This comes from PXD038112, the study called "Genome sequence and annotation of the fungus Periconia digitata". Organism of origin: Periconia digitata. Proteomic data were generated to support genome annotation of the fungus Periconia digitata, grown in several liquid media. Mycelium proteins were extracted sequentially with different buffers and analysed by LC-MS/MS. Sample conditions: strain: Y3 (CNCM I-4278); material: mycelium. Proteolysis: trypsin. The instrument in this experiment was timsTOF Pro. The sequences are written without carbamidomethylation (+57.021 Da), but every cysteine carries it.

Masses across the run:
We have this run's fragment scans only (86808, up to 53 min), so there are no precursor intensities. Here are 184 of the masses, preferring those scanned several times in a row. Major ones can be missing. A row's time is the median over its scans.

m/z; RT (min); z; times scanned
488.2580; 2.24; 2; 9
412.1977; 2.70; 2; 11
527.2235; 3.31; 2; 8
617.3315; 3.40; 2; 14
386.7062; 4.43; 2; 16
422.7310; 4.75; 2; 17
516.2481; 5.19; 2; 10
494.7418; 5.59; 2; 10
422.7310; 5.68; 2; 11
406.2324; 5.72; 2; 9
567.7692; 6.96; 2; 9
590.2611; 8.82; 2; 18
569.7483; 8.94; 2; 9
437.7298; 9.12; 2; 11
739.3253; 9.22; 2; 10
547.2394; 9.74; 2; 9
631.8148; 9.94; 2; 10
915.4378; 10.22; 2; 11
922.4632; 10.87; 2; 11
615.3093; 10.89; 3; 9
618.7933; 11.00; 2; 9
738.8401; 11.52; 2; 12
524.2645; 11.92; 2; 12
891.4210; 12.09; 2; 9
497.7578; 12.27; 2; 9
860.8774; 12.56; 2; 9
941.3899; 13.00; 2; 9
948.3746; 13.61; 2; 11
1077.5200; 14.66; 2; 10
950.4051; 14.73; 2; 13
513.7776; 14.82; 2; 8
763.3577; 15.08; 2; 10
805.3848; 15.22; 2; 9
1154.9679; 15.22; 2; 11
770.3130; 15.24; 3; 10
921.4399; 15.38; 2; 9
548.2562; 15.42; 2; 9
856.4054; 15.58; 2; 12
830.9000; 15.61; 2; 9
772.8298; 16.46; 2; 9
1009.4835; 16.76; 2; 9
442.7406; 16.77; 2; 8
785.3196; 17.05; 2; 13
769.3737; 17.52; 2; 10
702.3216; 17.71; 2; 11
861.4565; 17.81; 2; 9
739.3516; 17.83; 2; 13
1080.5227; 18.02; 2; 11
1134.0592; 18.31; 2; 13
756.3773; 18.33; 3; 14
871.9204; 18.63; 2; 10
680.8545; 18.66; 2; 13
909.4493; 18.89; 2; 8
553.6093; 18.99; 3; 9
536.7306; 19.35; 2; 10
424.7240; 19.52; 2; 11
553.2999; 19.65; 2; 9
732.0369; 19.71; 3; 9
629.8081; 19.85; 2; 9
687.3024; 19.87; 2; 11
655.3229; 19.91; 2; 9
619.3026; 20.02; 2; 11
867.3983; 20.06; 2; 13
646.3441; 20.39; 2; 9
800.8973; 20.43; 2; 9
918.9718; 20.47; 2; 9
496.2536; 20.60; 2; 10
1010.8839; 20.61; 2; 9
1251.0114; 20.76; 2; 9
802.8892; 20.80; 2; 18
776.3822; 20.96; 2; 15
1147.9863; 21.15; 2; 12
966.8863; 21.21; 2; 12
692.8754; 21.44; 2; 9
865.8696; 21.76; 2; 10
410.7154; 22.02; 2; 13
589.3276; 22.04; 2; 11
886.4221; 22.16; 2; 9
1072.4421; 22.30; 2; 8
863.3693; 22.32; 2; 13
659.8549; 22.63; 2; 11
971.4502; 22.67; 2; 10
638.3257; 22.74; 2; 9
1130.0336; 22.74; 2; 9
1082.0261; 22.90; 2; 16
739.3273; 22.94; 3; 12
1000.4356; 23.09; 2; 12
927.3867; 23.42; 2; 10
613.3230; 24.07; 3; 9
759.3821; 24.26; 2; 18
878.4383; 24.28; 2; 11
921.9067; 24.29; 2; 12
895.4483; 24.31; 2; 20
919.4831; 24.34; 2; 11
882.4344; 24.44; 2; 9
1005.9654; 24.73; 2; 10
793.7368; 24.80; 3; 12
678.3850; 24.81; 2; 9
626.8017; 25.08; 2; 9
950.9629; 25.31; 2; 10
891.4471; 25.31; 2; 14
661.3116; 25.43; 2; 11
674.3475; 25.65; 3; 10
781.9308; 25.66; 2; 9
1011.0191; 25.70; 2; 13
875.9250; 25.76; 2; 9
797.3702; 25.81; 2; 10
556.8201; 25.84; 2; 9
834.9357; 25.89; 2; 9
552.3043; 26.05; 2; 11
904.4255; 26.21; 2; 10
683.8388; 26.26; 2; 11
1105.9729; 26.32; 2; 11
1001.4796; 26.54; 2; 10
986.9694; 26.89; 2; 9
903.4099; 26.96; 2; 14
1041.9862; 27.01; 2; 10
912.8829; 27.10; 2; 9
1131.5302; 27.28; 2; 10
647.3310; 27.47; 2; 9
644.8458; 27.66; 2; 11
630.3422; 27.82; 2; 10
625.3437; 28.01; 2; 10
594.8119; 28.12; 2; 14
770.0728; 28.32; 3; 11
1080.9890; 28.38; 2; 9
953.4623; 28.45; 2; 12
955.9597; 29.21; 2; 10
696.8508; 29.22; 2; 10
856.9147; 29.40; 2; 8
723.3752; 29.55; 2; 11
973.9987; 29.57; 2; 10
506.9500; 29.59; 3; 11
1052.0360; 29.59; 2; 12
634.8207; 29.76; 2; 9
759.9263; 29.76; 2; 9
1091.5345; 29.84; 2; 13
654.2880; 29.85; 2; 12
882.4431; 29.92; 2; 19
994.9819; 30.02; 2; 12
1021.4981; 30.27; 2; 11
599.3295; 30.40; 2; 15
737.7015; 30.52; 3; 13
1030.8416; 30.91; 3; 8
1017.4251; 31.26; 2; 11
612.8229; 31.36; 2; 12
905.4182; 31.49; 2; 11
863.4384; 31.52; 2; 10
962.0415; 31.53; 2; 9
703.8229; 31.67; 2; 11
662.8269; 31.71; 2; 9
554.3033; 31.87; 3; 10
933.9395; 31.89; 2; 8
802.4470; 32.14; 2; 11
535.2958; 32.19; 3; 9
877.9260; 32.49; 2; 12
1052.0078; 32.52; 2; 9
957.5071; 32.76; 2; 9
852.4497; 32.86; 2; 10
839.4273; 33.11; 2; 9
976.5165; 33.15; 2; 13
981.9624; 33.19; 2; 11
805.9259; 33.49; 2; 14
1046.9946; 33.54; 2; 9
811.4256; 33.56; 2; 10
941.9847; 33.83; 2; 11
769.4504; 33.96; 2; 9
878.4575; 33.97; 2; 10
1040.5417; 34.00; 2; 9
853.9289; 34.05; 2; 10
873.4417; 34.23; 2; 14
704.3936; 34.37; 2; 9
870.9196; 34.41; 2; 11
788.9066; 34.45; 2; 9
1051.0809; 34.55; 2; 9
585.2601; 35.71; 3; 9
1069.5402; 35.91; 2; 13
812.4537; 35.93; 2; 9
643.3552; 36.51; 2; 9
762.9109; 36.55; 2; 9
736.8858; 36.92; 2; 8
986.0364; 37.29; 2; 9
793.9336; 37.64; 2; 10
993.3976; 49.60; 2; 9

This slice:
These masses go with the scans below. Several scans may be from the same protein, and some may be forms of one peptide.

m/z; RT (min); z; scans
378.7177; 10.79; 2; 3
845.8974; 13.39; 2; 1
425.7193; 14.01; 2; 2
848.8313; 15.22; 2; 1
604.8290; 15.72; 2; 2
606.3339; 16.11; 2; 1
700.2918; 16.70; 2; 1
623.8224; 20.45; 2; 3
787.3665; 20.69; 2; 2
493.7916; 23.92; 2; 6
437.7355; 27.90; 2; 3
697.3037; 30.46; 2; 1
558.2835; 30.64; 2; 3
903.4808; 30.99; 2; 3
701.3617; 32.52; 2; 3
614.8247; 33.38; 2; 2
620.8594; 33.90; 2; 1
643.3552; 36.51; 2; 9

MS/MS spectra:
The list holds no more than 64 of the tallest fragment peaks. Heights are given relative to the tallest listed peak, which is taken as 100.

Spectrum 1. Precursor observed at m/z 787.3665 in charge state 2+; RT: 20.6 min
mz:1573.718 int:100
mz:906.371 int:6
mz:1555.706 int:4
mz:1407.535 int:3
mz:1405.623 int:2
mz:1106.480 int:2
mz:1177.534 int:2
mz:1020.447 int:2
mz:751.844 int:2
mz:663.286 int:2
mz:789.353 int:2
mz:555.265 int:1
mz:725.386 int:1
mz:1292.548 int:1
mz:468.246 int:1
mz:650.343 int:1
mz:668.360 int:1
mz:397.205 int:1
Fragment assignments:
397.205	b4+
468.246	b5+
555.265	b6+
650.343	b7-H2O+
663.286	y7+
668.360	b7+
725.386	b8+
751.844	y16++
906.371	y10+
1106.480	y12+
1177.534	y13+
1292.548	y14+
1405.623	y15+
1573.718	prec+
Peptide call: APLDASIGADADSGEGK - 0.99
Protein: 3'(2'),5'-bisphosphate nucleotidase (PDIGIT_LOCUS3523, A0A9W4U6U9)

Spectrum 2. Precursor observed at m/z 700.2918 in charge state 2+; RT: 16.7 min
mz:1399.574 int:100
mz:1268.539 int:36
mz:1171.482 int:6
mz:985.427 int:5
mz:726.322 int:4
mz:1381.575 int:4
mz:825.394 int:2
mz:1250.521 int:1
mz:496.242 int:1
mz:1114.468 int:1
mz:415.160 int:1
Fragment assignments:
415.160	b4+
496.242	y4+
726.322	y6+
825.394	y7+
985.427	y8+
1114.468	y9+
1171.482	y10+
1250.521	y11-H2O+
1268.539	y11+
1399.574	prec+
Peptide call: MPGECVTEGYEK - 0.99
Protein: adenine phosphoribosyltransferase (PDIGIT_LOCUS7885, A0A9W4UEN8)

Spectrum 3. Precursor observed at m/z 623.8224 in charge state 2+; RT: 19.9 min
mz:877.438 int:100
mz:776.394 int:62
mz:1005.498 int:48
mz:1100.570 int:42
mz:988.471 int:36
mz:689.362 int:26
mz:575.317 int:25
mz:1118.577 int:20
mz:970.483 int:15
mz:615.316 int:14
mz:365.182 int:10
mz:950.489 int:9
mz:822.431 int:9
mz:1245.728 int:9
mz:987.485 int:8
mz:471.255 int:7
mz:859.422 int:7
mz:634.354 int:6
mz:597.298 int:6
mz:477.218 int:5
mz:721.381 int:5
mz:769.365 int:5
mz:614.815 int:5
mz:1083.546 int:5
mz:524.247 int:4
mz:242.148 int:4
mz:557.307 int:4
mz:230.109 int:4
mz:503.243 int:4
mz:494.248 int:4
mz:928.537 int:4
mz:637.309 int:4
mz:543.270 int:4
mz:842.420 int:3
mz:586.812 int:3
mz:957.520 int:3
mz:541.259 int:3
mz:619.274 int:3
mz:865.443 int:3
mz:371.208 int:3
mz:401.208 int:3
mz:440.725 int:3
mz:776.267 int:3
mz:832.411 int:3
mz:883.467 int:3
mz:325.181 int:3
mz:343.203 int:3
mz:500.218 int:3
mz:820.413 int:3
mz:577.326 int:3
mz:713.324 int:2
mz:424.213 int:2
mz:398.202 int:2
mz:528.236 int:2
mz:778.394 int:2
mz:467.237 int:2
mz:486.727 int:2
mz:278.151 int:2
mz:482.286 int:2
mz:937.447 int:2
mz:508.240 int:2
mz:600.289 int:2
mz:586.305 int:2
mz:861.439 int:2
Fragment assignments:
242.148	b3+
278.151	y2+
365.182	y3+
471.255	b5+
494.248	y9-H2O++
541.259	b6-NH3+
557.307	y5-H2O+
575.317	y5+
586.305	y11-H2O++
614.815	prec-H2O++
689.362	y6+
776.394	y7+
859.422	y8-H2O+
865.443	b9-NH3+
877.438	y8+
987.485	y9-H2O+
988.471	y9-NH3+
1005.498	y9+
1100.570	y10-H2O+
1118.577	y10+
Peptide call: GALQTSNPISMK - 0.99
Protein: 3'(2'),5'-bisphosphate nucleotidase (PDIGIT_LOCUS3523, A0A9W4U6U9)

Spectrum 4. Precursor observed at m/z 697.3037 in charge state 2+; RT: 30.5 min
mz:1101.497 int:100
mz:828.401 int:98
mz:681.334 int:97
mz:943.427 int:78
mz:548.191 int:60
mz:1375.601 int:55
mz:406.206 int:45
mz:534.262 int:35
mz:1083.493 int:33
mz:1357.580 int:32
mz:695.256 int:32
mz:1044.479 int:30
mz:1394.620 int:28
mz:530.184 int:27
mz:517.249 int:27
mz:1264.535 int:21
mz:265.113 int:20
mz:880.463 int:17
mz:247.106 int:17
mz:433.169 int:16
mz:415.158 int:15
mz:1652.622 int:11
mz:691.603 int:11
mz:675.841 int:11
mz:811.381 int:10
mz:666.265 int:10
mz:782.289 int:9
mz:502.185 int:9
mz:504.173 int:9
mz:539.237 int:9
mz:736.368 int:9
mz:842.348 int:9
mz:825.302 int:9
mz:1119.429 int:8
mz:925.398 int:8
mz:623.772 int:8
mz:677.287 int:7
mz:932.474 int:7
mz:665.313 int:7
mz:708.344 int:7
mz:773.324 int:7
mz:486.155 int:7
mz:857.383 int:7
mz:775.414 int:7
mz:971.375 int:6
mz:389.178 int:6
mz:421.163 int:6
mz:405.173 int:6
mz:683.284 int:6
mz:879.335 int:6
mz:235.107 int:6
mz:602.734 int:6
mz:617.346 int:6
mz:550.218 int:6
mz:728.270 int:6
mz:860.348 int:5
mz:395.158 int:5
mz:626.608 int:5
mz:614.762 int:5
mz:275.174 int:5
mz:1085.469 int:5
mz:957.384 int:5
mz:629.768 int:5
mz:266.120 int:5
Fragment assignments:
265.113	a2+
275.174	y2+
389.178	y3-NH3+
406.206	y3+
433.169	b4-H2O+
517.249	y4-NH3+
534.262	y4+
548.191	b5-H2O+
623.772	y10-H2O++
681.334	y5+
695.256	b6-H2O+
811.381	y6-NH3+
828.401	y6+
842.348	b7-H2O+
860.348	b7+
943.427	y7+
971.375	b8-NH3+
1044.479	y8+
1083.493	y9-H2O+
1101.497	y9+
1119.429	b9+
1264.535	y10+
Peptide call: EYGTDFFQMQK - 0.99
Protein: adenine phosphoribosyltransferase (PDIGIT_LOCUS7885, A0A9W4UEN8)

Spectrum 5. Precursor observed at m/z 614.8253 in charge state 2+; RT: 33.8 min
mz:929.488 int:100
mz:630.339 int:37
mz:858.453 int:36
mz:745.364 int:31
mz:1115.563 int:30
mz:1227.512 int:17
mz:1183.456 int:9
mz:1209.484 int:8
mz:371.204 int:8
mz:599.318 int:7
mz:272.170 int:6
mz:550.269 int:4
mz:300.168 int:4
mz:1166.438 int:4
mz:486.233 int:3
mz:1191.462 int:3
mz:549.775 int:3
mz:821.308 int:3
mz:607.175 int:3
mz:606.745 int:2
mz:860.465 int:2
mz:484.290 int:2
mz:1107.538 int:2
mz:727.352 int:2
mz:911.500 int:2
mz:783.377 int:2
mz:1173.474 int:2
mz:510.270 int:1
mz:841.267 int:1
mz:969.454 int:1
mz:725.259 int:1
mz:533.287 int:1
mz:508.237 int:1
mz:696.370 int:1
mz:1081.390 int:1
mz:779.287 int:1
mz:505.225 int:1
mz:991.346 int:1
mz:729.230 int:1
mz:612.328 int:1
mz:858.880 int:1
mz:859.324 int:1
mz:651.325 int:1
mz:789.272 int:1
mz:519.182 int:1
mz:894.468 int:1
Fragment assignments:
272.170	a2+
300.168	b2+
371.204	b3+
484.290	b4+
486.233	int WALD
533.287	y5+
549.775	y10-NH3++
599.318	b5+
612.328	y6-H2O+
630.339	y6+
696.370	b6+
727.352	y7-H2O+
745.364	y7+
858.453	y8+
929.488	y9+
1115.563	y10+
Peptide call: IWALDPIDGTK - 0.99
Protein: 3'(2'),5'-bisphosphate nucleotidase (PDIGIT_LOCUS3523, A0A9W4U6U9)

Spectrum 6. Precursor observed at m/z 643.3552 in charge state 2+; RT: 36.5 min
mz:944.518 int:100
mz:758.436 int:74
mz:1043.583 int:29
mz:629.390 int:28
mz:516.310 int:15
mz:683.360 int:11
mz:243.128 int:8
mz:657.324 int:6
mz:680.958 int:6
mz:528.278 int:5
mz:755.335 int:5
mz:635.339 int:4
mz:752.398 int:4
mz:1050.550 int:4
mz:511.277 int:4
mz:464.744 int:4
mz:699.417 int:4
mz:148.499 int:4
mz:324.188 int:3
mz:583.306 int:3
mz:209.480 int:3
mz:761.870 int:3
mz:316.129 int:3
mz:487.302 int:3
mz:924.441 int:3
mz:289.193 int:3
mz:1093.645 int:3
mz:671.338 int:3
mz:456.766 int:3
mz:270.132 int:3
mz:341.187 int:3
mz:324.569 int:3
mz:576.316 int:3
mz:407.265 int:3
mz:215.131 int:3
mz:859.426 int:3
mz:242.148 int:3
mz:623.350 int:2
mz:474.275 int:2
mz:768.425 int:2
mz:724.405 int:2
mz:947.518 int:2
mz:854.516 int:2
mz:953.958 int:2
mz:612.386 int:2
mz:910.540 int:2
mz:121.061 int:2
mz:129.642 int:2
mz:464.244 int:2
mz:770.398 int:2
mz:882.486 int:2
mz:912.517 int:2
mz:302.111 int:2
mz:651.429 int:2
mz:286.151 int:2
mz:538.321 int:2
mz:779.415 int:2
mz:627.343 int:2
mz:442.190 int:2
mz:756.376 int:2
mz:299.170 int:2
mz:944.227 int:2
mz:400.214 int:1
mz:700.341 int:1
Fragment assignments:
243.128	b2+
286.151	int VW
299.170	int VQA
316.129	int WE
324.188	b3-H2O+
400.214	y4-NH3+
464.244	y8-NH3++
516.310	y5+
528.278	b4+
629.390	y6+
657.324	b5+
752.398	b6-H2O+
758.436	y7+
770.398	b6+
944.518	y8+
1043.583	y9+
1050.550	b9-H2O+
Peptide call: ELVWELVQAAK - 0.99
Protein: 3'(2'),5'-bisphosphate nucleotidase (PDIGIT_LOCUS3523, A0A9W4U6U9)

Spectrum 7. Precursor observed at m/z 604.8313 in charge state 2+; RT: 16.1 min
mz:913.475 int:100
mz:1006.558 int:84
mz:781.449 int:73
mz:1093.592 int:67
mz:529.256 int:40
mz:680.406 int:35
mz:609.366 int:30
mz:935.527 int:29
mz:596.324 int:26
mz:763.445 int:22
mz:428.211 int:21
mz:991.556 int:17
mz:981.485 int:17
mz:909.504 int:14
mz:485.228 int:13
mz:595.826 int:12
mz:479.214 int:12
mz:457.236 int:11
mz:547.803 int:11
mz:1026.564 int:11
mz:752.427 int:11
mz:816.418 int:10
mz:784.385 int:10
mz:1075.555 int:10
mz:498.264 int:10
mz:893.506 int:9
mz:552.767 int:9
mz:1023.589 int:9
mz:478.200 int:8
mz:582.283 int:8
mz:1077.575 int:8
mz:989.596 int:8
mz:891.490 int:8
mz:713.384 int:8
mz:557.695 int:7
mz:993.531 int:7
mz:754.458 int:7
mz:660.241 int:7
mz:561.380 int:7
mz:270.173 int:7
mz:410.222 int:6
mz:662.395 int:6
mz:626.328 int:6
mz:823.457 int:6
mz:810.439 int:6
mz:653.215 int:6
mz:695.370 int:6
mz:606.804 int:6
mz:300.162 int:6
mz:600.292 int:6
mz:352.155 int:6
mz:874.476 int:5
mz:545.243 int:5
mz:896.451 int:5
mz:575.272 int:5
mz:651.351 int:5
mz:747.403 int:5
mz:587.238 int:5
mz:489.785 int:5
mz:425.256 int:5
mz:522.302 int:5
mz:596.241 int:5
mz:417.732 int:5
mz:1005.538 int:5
Fragment assignments:
300.162	b3+
428.211	y5+
529.256	y6+
582.283	y7-H2O+
595.826	prec-H2O++
596.324	prec-NH3++
600.292	y7+
609.366	b6+
662.395	b7-H2O+
680.406	b7+
695.370	y8-H2O+
713.384	y8+
763.445	b8-H2O+
781.449	b8+
891.490	y10-H2O+
909.504	y10+
935.527	b10+
1005.538	y11-H2O+
1006.558	b11+
1093.592	b12+
Peptide call: GKNPVIATPGASP - 0.99
Protein: Uncharacterized protein (PDIGIT_LOCUS5153, A0A9W4XHH6)

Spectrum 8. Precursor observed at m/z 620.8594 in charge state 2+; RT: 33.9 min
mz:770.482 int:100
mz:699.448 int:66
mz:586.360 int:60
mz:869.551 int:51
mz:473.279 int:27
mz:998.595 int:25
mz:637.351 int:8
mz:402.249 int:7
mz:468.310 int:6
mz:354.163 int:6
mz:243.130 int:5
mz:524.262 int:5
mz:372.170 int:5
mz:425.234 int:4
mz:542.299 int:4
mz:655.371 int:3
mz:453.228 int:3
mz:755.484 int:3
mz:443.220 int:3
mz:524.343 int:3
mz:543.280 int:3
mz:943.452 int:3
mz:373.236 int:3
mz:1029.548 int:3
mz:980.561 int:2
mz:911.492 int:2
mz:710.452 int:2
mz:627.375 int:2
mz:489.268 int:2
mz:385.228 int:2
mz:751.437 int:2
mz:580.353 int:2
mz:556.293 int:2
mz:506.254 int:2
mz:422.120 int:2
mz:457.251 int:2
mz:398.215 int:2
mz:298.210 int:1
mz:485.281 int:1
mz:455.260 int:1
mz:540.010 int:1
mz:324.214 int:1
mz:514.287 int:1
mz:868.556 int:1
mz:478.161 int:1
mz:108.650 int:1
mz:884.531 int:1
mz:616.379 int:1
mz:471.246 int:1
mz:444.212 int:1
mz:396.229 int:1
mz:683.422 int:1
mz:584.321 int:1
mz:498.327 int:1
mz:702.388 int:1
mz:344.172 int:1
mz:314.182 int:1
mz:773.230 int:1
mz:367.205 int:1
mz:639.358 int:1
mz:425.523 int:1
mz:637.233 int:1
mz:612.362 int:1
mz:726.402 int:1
Fragment assignments:
243.130	b2+
298.210	int ALL
354.163	b3-H2O+
372.170	b3+
402.249	y3+
453.228	b4-H2O+
471.246	b4+
473.279	y4+
524.262	b5-H2O+
586.360	y5+
612.362	prec-NH3++
637.351	b6-H2O+
655.371	b6+
699.448	y6+
770.482	y7+
869.551	y8+
998.595	y9+
Peptide call: ELEVALLAVQR - 0.99
Protein: 3'(2'),5'-bisphosphate nucleotidase (PDIGIT_LOCUS3523, A0A9W4U6U9)

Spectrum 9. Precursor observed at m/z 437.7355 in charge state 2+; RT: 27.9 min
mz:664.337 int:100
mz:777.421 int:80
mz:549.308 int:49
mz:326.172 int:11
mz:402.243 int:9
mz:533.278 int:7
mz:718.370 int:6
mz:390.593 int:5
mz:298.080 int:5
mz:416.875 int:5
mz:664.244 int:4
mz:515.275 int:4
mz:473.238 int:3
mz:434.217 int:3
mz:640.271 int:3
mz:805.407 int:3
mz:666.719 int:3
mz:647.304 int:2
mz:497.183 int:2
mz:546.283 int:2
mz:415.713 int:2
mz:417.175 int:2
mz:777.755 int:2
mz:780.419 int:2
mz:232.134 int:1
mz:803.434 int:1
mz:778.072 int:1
Fragment assignments:
326.172	b3+
402.243	y4+
473.238	b4+
549.308	y5+
647.304	y6-NH3+
664.337	y6+
777.421	y7+
Peptide call: PLDFGIGR - 0.98
Protein: 3'(2'),5'-bisphosphate nucleotidase (PDIGIT_LOCUS3523, A0A9W4U6U9)

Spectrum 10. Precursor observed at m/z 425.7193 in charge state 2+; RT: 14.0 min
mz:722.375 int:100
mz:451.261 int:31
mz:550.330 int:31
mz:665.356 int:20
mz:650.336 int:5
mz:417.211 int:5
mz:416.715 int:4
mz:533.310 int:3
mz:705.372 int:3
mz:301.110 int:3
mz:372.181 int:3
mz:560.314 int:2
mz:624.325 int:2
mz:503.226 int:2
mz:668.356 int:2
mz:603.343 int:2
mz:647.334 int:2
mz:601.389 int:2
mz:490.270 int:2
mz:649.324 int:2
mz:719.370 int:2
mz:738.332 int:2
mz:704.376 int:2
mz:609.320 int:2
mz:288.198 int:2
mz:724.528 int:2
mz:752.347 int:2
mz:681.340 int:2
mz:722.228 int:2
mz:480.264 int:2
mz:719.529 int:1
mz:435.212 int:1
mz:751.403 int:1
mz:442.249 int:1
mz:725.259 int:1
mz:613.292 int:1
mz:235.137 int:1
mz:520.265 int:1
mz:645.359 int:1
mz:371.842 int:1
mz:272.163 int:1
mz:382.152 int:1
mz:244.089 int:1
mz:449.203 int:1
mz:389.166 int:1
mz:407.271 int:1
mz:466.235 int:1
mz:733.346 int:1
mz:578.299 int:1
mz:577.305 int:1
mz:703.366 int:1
Fragment assignments:
244.089	int AGD
288.198	y2+
301.110	b4+
416.715	prec-H2O++
417.211	prec-NH3++
451.261	y3+
533.310	y4-NH3+
550.330	y4+
647.334	y5-H2O+
665.356	y5+
704.376	y6-H2O+
722.375	y6+
Peptide call: GAGDVYLR - 0.99
Protein: 3'(2'),5'-bisphosphate nucleotidase (PDIGIT_LOCUS3523, A0A9W4U6U9)

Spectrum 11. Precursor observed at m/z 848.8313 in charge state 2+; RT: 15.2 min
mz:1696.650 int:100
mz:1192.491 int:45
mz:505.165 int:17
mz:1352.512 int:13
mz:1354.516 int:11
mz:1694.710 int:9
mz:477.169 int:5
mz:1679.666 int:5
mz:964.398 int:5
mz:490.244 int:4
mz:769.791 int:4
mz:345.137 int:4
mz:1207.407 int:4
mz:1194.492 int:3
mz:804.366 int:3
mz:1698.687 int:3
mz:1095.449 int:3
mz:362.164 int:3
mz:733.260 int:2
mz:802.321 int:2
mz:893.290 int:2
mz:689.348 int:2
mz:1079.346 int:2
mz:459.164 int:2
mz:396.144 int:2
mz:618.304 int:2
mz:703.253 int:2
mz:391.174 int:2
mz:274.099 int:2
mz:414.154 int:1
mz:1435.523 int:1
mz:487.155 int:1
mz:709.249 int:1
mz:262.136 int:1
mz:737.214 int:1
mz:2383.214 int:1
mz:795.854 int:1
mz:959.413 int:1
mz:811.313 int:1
Fragment assignments:
262.136	y2+
274.099	b3+
345.137	b4+
391.174	y3+
477.169	a5+
487.155	b5-H2O+
490.244	y4+
505.165	b5+
618.304	y5+
689.348	y6+
733.260	b7+
769.791	y13++
804.366	y7+
893.290	b8+
964.398	y8+
1079.346	b10+
1095.449	y9+
1192.491	y10+
1207.407	b11+
1352.512	y11+
1435.523	b13+
1696.650	prec+
Peptide call: SADACPMCDAQVEDK - 0.99
Protein: Uncharacterized protein (PDIGIT_LOCUS5153, A0A9W4XHH6)

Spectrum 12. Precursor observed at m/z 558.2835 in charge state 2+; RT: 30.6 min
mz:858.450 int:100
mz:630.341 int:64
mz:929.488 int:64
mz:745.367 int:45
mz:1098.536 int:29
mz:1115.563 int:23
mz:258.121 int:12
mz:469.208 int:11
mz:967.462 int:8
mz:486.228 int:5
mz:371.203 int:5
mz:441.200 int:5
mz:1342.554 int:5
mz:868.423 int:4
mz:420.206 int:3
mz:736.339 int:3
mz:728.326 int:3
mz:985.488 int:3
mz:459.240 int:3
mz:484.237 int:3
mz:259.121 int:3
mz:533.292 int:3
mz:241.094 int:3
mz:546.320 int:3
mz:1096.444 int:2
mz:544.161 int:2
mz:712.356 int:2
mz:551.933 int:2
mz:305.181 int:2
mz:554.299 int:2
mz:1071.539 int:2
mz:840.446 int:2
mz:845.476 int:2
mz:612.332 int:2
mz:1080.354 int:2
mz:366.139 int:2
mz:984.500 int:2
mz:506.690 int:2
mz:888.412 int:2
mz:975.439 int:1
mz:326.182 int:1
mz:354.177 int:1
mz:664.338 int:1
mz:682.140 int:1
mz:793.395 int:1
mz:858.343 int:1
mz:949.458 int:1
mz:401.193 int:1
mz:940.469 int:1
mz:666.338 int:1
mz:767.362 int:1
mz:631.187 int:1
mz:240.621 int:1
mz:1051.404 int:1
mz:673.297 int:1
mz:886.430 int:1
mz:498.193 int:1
Compared with scan 5, this peptide measures about 113.08 Da lighter. Shared peaks include scan 5's y5+, y6+, y7+, y8+ and y9+. Shifted by that mass: that scan's b3+ to 258.121 (b2+ here), b4+ to 371.203 (b3+ here), b5+ to 486.228 (b4+ here).
Fragment assignments:
258.121	b2+
305.181	y3+
371.203	b3+
420.206	y4+
484.237	int PIDGT
486.228	b4+
533.292	y5+
612.332	y6-H2O+
630.341	y6+
745.367	y7+
793.395	b7-H2O+
840.446	y8-H2O+
858.450	y8+
868.423	b8+
929.488	y9+
1115.563	prec+
Peptide call: WALDPIDGTK - 0.99
Protein: 3'(2'),5'-bisphosphate nucleotidase (PDIGIT_LOCUS3523, A0A9W4U6U9)

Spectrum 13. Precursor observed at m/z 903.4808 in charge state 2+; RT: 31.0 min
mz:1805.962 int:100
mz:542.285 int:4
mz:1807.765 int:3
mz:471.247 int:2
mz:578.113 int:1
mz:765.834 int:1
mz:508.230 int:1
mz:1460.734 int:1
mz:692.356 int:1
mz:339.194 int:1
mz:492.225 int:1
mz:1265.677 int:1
Fragment assignments:
471.247	b4+
542.285	b5+
1805.962	prec+
Peptide call: DKLNAPVYTLLSSQEK - 0.60; else something else - 0.40
Protein: adenine phosphoribosyltransferase (PDIGIT_LOCUS7885, A0A9W4UEN8), if the peptide is right

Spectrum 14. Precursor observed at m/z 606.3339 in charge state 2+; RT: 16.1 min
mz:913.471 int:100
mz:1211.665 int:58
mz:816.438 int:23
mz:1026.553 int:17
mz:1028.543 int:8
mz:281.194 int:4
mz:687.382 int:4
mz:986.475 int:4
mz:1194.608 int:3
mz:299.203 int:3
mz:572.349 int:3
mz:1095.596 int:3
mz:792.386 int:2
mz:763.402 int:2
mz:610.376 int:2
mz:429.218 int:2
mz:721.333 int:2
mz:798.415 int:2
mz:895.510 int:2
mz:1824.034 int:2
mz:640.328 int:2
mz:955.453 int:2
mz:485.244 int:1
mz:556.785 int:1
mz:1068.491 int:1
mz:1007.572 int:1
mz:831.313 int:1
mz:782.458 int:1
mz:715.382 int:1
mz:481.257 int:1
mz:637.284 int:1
Fragment assignments:
281.194	b3-H2O+
299.203	b3+
572.349	y5+
640.328	b6+
687.382	y6+
798.415	y7-H2O+
913.471	y8+
1026.553	y9+
1211.665	prec+
Peptide call: GKLPEDIVQGR - 0.90
Protein: Xanthine phosphoribosyltransferase 1 (PDIGIT_LOCUS13608, A0A9W4XYT8)

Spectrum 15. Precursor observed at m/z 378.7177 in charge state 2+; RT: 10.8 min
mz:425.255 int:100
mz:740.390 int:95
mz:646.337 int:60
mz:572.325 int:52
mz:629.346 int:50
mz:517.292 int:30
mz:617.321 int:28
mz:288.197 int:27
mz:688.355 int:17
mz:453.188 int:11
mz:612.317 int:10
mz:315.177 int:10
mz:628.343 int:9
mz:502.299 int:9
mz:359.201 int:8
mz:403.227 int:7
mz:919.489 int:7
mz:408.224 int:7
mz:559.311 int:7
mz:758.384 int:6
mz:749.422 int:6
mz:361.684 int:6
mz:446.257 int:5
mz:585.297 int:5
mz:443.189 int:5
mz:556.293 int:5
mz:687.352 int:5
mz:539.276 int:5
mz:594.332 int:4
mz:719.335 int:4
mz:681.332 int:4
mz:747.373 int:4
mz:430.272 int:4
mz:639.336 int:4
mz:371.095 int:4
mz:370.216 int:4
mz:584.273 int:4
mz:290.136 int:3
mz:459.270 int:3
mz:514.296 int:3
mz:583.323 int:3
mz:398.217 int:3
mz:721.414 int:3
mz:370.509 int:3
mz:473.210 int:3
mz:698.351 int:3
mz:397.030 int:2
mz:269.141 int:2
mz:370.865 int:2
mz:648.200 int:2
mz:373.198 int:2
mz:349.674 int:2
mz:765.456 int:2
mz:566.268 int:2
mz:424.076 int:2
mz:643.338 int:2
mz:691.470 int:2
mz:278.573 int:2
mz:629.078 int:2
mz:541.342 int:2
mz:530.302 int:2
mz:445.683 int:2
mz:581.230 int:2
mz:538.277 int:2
Fragment assignments: no ion series assigned
Peptide call: unknown

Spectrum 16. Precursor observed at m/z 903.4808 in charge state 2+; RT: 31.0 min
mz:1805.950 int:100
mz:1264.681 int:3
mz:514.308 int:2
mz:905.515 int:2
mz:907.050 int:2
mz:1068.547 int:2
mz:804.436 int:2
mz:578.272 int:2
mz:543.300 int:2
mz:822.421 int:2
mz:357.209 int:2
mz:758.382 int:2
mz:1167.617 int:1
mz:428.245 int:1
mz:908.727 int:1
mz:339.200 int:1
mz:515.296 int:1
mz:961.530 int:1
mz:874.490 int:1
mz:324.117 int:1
Fragment assignments:
339.200	b3-H2O+
357.209	b3+
578.272	y5+
804.436	y7+
1068.547	y9+
1167.617	y10+
1264.681	y11+
1805.950	prec+
Peptide call: DKLNAPVYTLLSSQEK - 0.90
Protein: adenine phosphoribosyltransferase (PDIGIT_LOCUS7885, A0A9W4UEN8)

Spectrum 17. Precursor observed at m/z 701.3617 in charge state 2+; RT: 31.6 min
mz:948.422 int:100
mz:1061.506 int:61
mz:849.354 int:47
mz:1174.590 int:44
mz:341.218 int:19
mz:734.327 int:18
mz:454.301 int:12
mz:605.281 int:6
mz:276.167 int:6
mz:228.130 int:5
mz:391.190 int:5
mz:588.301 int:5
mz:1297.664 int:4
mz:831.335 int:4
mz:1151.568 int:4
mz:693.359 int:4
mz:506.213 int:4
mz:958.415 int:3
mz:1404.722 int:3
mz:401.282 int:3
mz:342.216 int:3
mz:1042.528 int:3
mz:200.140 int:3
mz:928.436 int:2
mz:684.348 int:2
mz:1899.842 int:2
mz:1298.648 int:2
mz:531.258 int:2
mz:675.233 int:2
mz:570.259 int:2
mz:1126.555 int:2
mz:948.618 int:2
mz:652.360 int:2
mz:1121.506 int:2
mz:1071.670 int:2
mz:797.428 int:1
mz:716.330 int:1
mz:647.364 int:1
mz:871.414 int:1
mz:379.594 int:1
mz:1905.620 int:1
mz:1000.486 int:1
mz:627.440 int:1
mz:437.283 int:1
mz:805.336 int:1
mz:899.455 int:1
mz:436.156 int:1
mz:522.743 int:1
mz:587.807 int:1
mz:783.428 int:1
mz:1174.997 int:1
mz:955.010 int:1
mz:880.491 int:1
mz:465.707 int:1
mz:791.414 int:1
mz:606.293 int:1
Fragment assignments:
200.140	a2+
228.130	b2+
276.167	y2+
341.218	b3+
391.190	y3+
437.283	b4-NH3+
454.301	b4+
465.707	y8-H2O++
506.213	y4+
522.743	y9-NH3++
531.258	y9++
587.807	y10++
605.281	y5+
716.330	y6-H2O+
734.327	y6+
797.428	b7+
831.335	y7-H2O+
849.354	y7+
948.422	y8+
1061.506	y9+
1126.555	b10+
1174.590	y10+
Peptide call: NILIVDEVDDTR - 0.99
Protein: Xanthine phosphoribosyltransferase 1 (PDIGIT_LOCUS13608, A0A9W4XYT8)

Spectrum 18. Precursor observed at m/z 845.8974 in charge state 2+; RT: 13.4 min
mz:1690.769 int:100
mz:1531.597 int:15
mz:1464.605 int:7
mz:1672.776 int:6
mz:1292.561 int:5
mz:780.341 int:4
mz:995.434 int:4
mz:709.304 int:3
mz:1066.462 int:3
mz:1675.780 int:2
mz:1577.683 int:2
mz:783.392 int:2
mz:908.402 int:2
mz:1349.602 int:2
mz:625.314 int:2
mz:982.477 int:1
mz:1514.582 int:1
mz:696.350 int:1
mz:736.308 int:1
Fragment assignments:
625.314	b6+
696.350	b7+
709.304	y7+
780.341	y8+
908.402	y9+
982.477	b10+
995.434	y10+
1066.462	y11+
1292.561	y13+
1464.605	y15+
1577.683	y16+
1690.769	prec+
Peptide call: IIDGPEASQAGTDSSSR - 0.99
Protein: Uncharacterized protein (PDIGIT_LOCUS5153, A0A9W4XHH6)

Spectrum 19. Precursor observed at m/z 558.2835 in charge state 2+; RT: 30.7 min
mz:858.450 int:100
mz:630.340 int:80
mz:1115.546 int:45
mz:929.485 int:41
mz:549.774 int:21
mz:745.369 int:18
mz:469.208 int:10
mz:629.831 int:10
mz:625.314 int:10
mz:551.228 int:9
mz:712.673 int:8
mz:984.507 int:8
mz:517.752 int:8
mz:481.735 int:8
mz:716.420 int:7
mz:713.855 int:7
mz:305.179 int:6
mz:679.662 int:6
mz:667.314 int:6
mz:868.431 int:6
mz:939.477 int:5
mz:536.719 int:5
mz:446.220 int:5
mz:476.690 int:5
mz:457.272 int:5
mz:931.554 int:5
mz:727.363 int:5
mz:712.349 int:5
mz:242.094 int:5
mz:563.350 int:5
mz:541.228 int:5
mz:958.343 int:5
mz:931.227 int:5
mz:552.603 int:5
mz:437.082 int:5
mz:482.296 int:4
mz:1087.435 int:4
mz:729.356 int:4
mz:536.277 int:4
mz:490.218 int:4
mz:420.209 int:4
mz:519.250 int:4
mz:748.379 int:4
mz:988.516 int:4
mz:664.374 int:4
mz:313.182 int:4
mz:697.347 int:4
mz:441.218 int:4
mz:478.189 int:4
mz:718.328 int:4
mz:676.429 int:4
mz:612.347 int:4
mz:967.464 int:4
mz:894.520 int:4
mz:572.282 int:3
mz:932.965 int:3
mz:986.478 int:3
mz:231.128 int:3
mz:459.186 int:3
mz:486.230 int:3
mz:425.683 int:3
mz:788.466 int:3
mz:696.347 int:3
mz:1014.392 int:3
The same precursor as scan 12 and at about the same time. Shared peaks include scan 12's b4+, y3+, y4+, y6+, y7+, y8+ and y9+.
Fragment assignments:
305.179	y3+
420.209	y4+
486.230	b4+
549.774	prec-NH3++
630.340	y6+
727.363	y7-H2O+
745.369	y7+
858.450	y8+
929.485	y9+
Peptide call: WALDPIDGTK - 0.99
Protein: 3'(2'),5'-bisphosphate nucleotidase (PDIGIT_LOCUS3523, A0A9W4U6U9)

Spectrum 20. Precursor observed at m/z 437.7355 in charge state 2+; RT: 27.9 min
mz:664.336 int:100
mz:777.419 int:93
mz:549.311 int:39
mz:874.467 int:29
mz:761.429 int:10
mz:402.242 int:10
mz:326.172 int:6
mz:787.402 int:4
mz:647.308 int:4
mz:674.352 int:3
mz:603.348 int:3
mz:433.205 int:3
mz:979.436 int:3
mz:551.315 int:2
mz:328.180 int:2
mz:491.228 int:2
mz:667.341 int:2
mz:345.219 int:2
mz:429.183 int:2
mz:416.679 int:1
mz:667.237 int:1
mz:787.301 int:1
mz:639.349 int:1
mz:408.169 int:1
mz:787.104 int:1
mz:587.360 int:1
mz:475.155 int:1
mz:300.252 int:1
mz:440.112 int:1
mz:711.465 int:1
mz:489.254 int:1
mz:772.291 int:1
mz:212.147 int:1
Same precursor as scan 9 and at about the same time. Shared peaks include that scan's b3+, y4+, y5+, y6+ and y7+.
Fragment assignments:
326.172	b3+
345.219	y3+
402.242	y4+
433.205	int LDFG
549.311	y5+
647.308	y6-NH3+
664.336	y6+
777.419	y7+
874.467	prec+
Peptide call: PLDFGIGR - 0.99
Protein: 3'(2'),5'-bisphosphate nucleotidase (PDIGIT_LOCUS3523, A0A9W4U6U9)

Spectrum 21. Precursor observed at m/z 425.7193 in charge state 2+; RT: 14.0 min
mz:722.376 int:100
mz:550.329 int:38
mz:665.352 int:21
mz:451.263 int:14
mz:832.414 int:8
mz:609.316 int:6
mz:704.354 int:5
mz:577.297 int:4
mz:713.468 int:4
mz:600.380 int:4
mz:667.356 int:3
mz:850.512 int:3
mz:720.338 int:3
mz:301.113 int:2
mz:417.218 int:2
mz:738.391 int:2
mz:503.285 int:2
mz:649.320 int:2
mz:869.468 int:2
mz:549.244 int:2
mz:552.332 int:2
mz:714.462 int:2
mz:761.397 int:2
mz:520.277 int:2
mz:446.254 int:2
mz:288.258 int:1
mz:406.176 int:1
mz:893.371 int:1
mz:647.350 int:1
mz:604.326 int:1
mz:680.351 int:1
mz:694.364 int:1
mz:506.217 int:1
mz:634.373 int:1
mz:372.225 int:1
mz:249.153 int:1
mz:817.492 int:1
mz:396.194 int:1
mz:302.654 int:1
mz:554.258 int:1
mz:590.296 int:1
The same precursor as scan 10 and at about the same time. The peaks in common include scan 10's b4+, y3+, y4+, y5+ and y6+.
Fragment assignments:
301.113	b4+
451.263	y3+
550.329	y4+
647.350	y5-H2O+
665.352	y5+
704.354	y6-H2O+
722.376	y6+
Peptide call: GAGDVYLR - 0.99
Protein: 3'(2'),5'-bisphosphate nucleotidase (PDIGIT_LOCUS3523, A0A9W4U6U9)

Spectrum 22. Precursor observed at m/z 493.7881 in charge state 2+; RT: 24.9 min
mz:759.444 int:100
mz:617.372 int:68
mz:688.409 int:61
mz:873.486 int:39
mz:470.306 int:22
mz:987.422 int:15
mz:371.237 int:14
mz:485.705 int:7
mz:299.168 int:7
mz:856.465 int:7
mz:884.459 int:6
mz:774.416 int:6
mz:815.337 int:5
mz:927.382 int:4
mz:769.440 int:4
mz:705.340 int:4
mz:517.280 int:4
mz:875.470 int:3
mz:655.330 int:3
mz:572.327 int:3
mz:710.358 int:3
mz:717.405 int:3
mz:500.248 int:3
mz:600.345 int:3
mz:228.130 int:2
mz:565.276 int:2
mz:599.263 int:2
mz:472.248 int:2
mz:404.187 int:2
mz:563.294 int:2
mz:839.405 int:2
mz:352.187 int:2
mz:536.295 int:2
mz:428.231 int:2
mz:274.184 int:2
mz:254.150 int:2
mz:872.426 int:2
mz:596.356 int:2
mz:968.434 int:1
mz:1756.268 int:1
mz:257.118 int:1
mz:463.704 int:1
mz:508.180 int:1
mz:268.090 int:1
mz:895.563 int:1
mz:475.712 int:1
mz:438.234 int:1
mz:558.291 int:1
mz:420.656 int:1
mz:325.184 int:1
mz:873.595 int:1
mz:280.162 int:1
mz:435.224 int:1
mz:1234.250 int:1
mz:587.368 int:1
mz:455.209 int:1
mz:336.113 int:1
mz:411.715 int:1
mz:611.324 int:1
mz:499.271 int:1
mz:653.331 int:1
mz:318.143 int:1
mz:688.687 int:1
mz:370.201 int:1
Fragment assignments:
228.130	b2+
274.184	y2+
299.168	b3+
370.201	b4+
371.237	y3+
404.187	int NAAF
470.306	y4+
500.248	b5-NH3+
600.345	y5-NH3+
617.372	y5+
688.409	y6+
759.444	y7+
856.465	y8-NH3+
873.486	y8+
Peptide call: LNAAFVPVR - 0.99
Protein: adenine phosphoribosyltransferase (PDIGIT_LOCUS7885, A0A9W4UEN8)

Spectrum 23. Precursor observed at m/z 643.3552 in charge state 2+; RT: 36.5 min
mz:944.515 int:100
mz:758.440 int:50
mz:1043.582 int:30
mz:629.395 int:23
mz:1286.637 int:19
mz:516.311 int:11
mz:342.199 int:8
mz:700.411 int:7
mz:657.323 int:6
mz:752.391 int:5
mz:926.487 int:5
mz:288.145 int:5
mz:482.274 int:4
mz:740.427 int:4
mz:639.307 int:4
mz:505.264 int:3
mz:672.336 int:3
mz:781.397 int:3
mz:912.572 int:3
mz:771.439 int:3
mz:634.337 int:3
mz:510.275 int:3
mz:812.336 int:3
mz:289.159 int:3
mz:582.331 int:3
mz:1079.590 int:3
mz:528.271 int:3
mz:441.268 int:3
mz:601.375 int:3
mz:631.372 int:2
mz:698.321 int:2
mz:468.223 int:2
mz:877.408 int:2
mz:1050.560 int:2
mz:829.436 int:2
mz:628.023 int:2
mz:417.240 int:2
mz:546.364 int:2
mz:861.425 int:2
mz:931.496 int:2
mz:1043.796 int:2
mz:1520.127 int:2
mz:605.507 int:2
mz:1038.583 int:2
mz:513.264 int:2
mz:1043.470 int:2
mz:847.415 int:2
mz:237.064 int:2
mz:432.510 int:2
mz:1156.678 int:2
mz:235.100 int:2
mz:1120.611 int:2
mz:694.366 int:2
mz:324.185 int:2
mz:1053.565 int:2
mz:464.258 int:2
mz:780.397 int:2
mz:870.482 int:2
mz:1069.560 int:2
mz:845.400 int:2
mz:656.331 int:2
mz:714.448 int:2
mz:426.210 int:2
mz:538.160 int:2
The same precursor as scan 6 and at about the same time. The peaks in common include that scan's b4+, b5+, y5+, y6+, y7+, y8+ and y9+.
Fragment assignments:
324.185	b3-H2O+
342.199	b3+
417.240	y4+
464.258	y8-NH3++
510.275	b4-H2O+
516.311	y5+
528.271	b4+
629.395	y6+
639.307	b5-H2O+
657.323	b5+
740.427	y7-H2O+
752.391	b6-H2O+
758.440	y7+
926.487	y8-H2O+
944.515	y8+
1043.582	y9+
1050.560	b9-H2O+
1156.678	y10+
Peptide call: ELVWELVQAAK - 0.99
Protein: 3'(2'),5'-bisphosphate nucleotidase (PDIGIT_LOCUS3523, A0A9W4U6U9)

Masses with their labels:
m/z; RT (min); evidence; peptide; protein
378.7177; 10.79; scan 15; unknown; -
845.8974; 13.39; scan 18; IIDGPEASQAGTDSSSR; Uncharacterized protein (A0A9W4XHH6)
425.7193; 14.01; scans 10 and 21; GAGDVYLR; 3'(2'),5'-bisphosphate nucleotidase (A0A9W4U6U9)
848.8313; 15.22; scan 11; SADACPMCDAQVEDK; Uncharacterized protein (A0A9W4XHH6)
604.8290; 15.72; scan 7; GKNPVIATPGASP; Uncharacterized protein (A0A9W4XHH6)
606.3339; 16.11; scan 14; GKLPEDIVQGR; Xanthine phosphoribosyltransferase 1 (A0A9W4XYT8)
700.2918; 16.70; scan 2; MPGECVTEGYEK; adenine phosphoribosyltransferase (A0A9W4UEN8)
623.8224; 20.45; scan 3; GALQTSNPISMK; 3'(2'),5'-bisphosphate nucleotidase (A0A9W4U6U9)
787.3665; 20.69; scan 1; APLDASIGADADSGEGK; 3'(2'),5'-bisphosphate nucleotidase (A0A9W4U6U9)
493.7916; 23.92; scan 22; LNAAFVPVR; adenine phosphoribosyltransferase (A0A9W4UEN8)
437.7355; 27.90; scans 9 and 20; PLDFGIGR; 3'(2'),5'-bisphosphate nucleotidase (A0A9W4U6U9)
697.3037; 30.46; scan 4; EYGTDFFQMQK; adenine phosphoribosyltransferase (A0A9W4UEN8)
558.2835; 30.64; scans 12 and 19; WALDPIDGTK; 3'(2'),5'-bisphosphate nucleotidase (A0A9W4U6U9)
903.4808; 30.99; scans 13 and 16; DKLNAPVYTLLSSQEK; adenine phosphoribosyltransferase (A0A9W4UEN8)
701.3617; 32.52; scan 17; NILIVDEVDDTR; Xanthine phosphoribosyltransferase 1 (A0A9W4XYT8)
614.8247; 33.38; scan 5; IWALDPIDGTK; 3'(2'),5'-bisphosphate nucleotidase (A0A9W4U6U9)
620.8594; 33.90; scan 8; ELEVALLAVQR; 3'(2'),5'-bisphosphate nucleotidase (A0A9W4U6U9)
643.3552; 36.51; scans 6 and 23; ELVWELVQAAK; 3'(2'),5'-bisphosphate nucleotidase (A0A9W4U6U9)

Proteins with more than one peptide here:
- Scans 1, 3, 5, 6, 8, 9, 10, 12, 19, 20, 21 and 23: 8 peptides of 3'(2'),5'-bisphosphate nucleotidase (PDIGIT_LOCUS3523, A0A9W4U6U9). These scans cover residues 73-83, 149-159, 196-206, 242-258, 278-289, 341-348 and 383-390 of its 421 residues.
- Scans 2, 4, 16 and 22: 4 peptides of adenine phosphoribosyltransferase (PDIGIT_LOCUS7885, A0A9W4UEN8). These scans cover residues 178-186, 191-213 and 265-280 of its 280 residues. Scan 13 may belong here too.
- Scans 7, 11 and 18: 3 peptides of Uncharacterized protein (PDIGIT_LOCUS5153, A0A9W4XHH6). These scans cover residues 450-464, 637-653 and 1047-1059 of its 1162 residues.
- Scans 14 and 17: 2 peptides of Xanthine phosphoribosyltransferase 1 (PDIGIT_LOCUS13608, A0A9W4XYT8). These scans cover residues 72-83 and 127-137 of its 172 residues.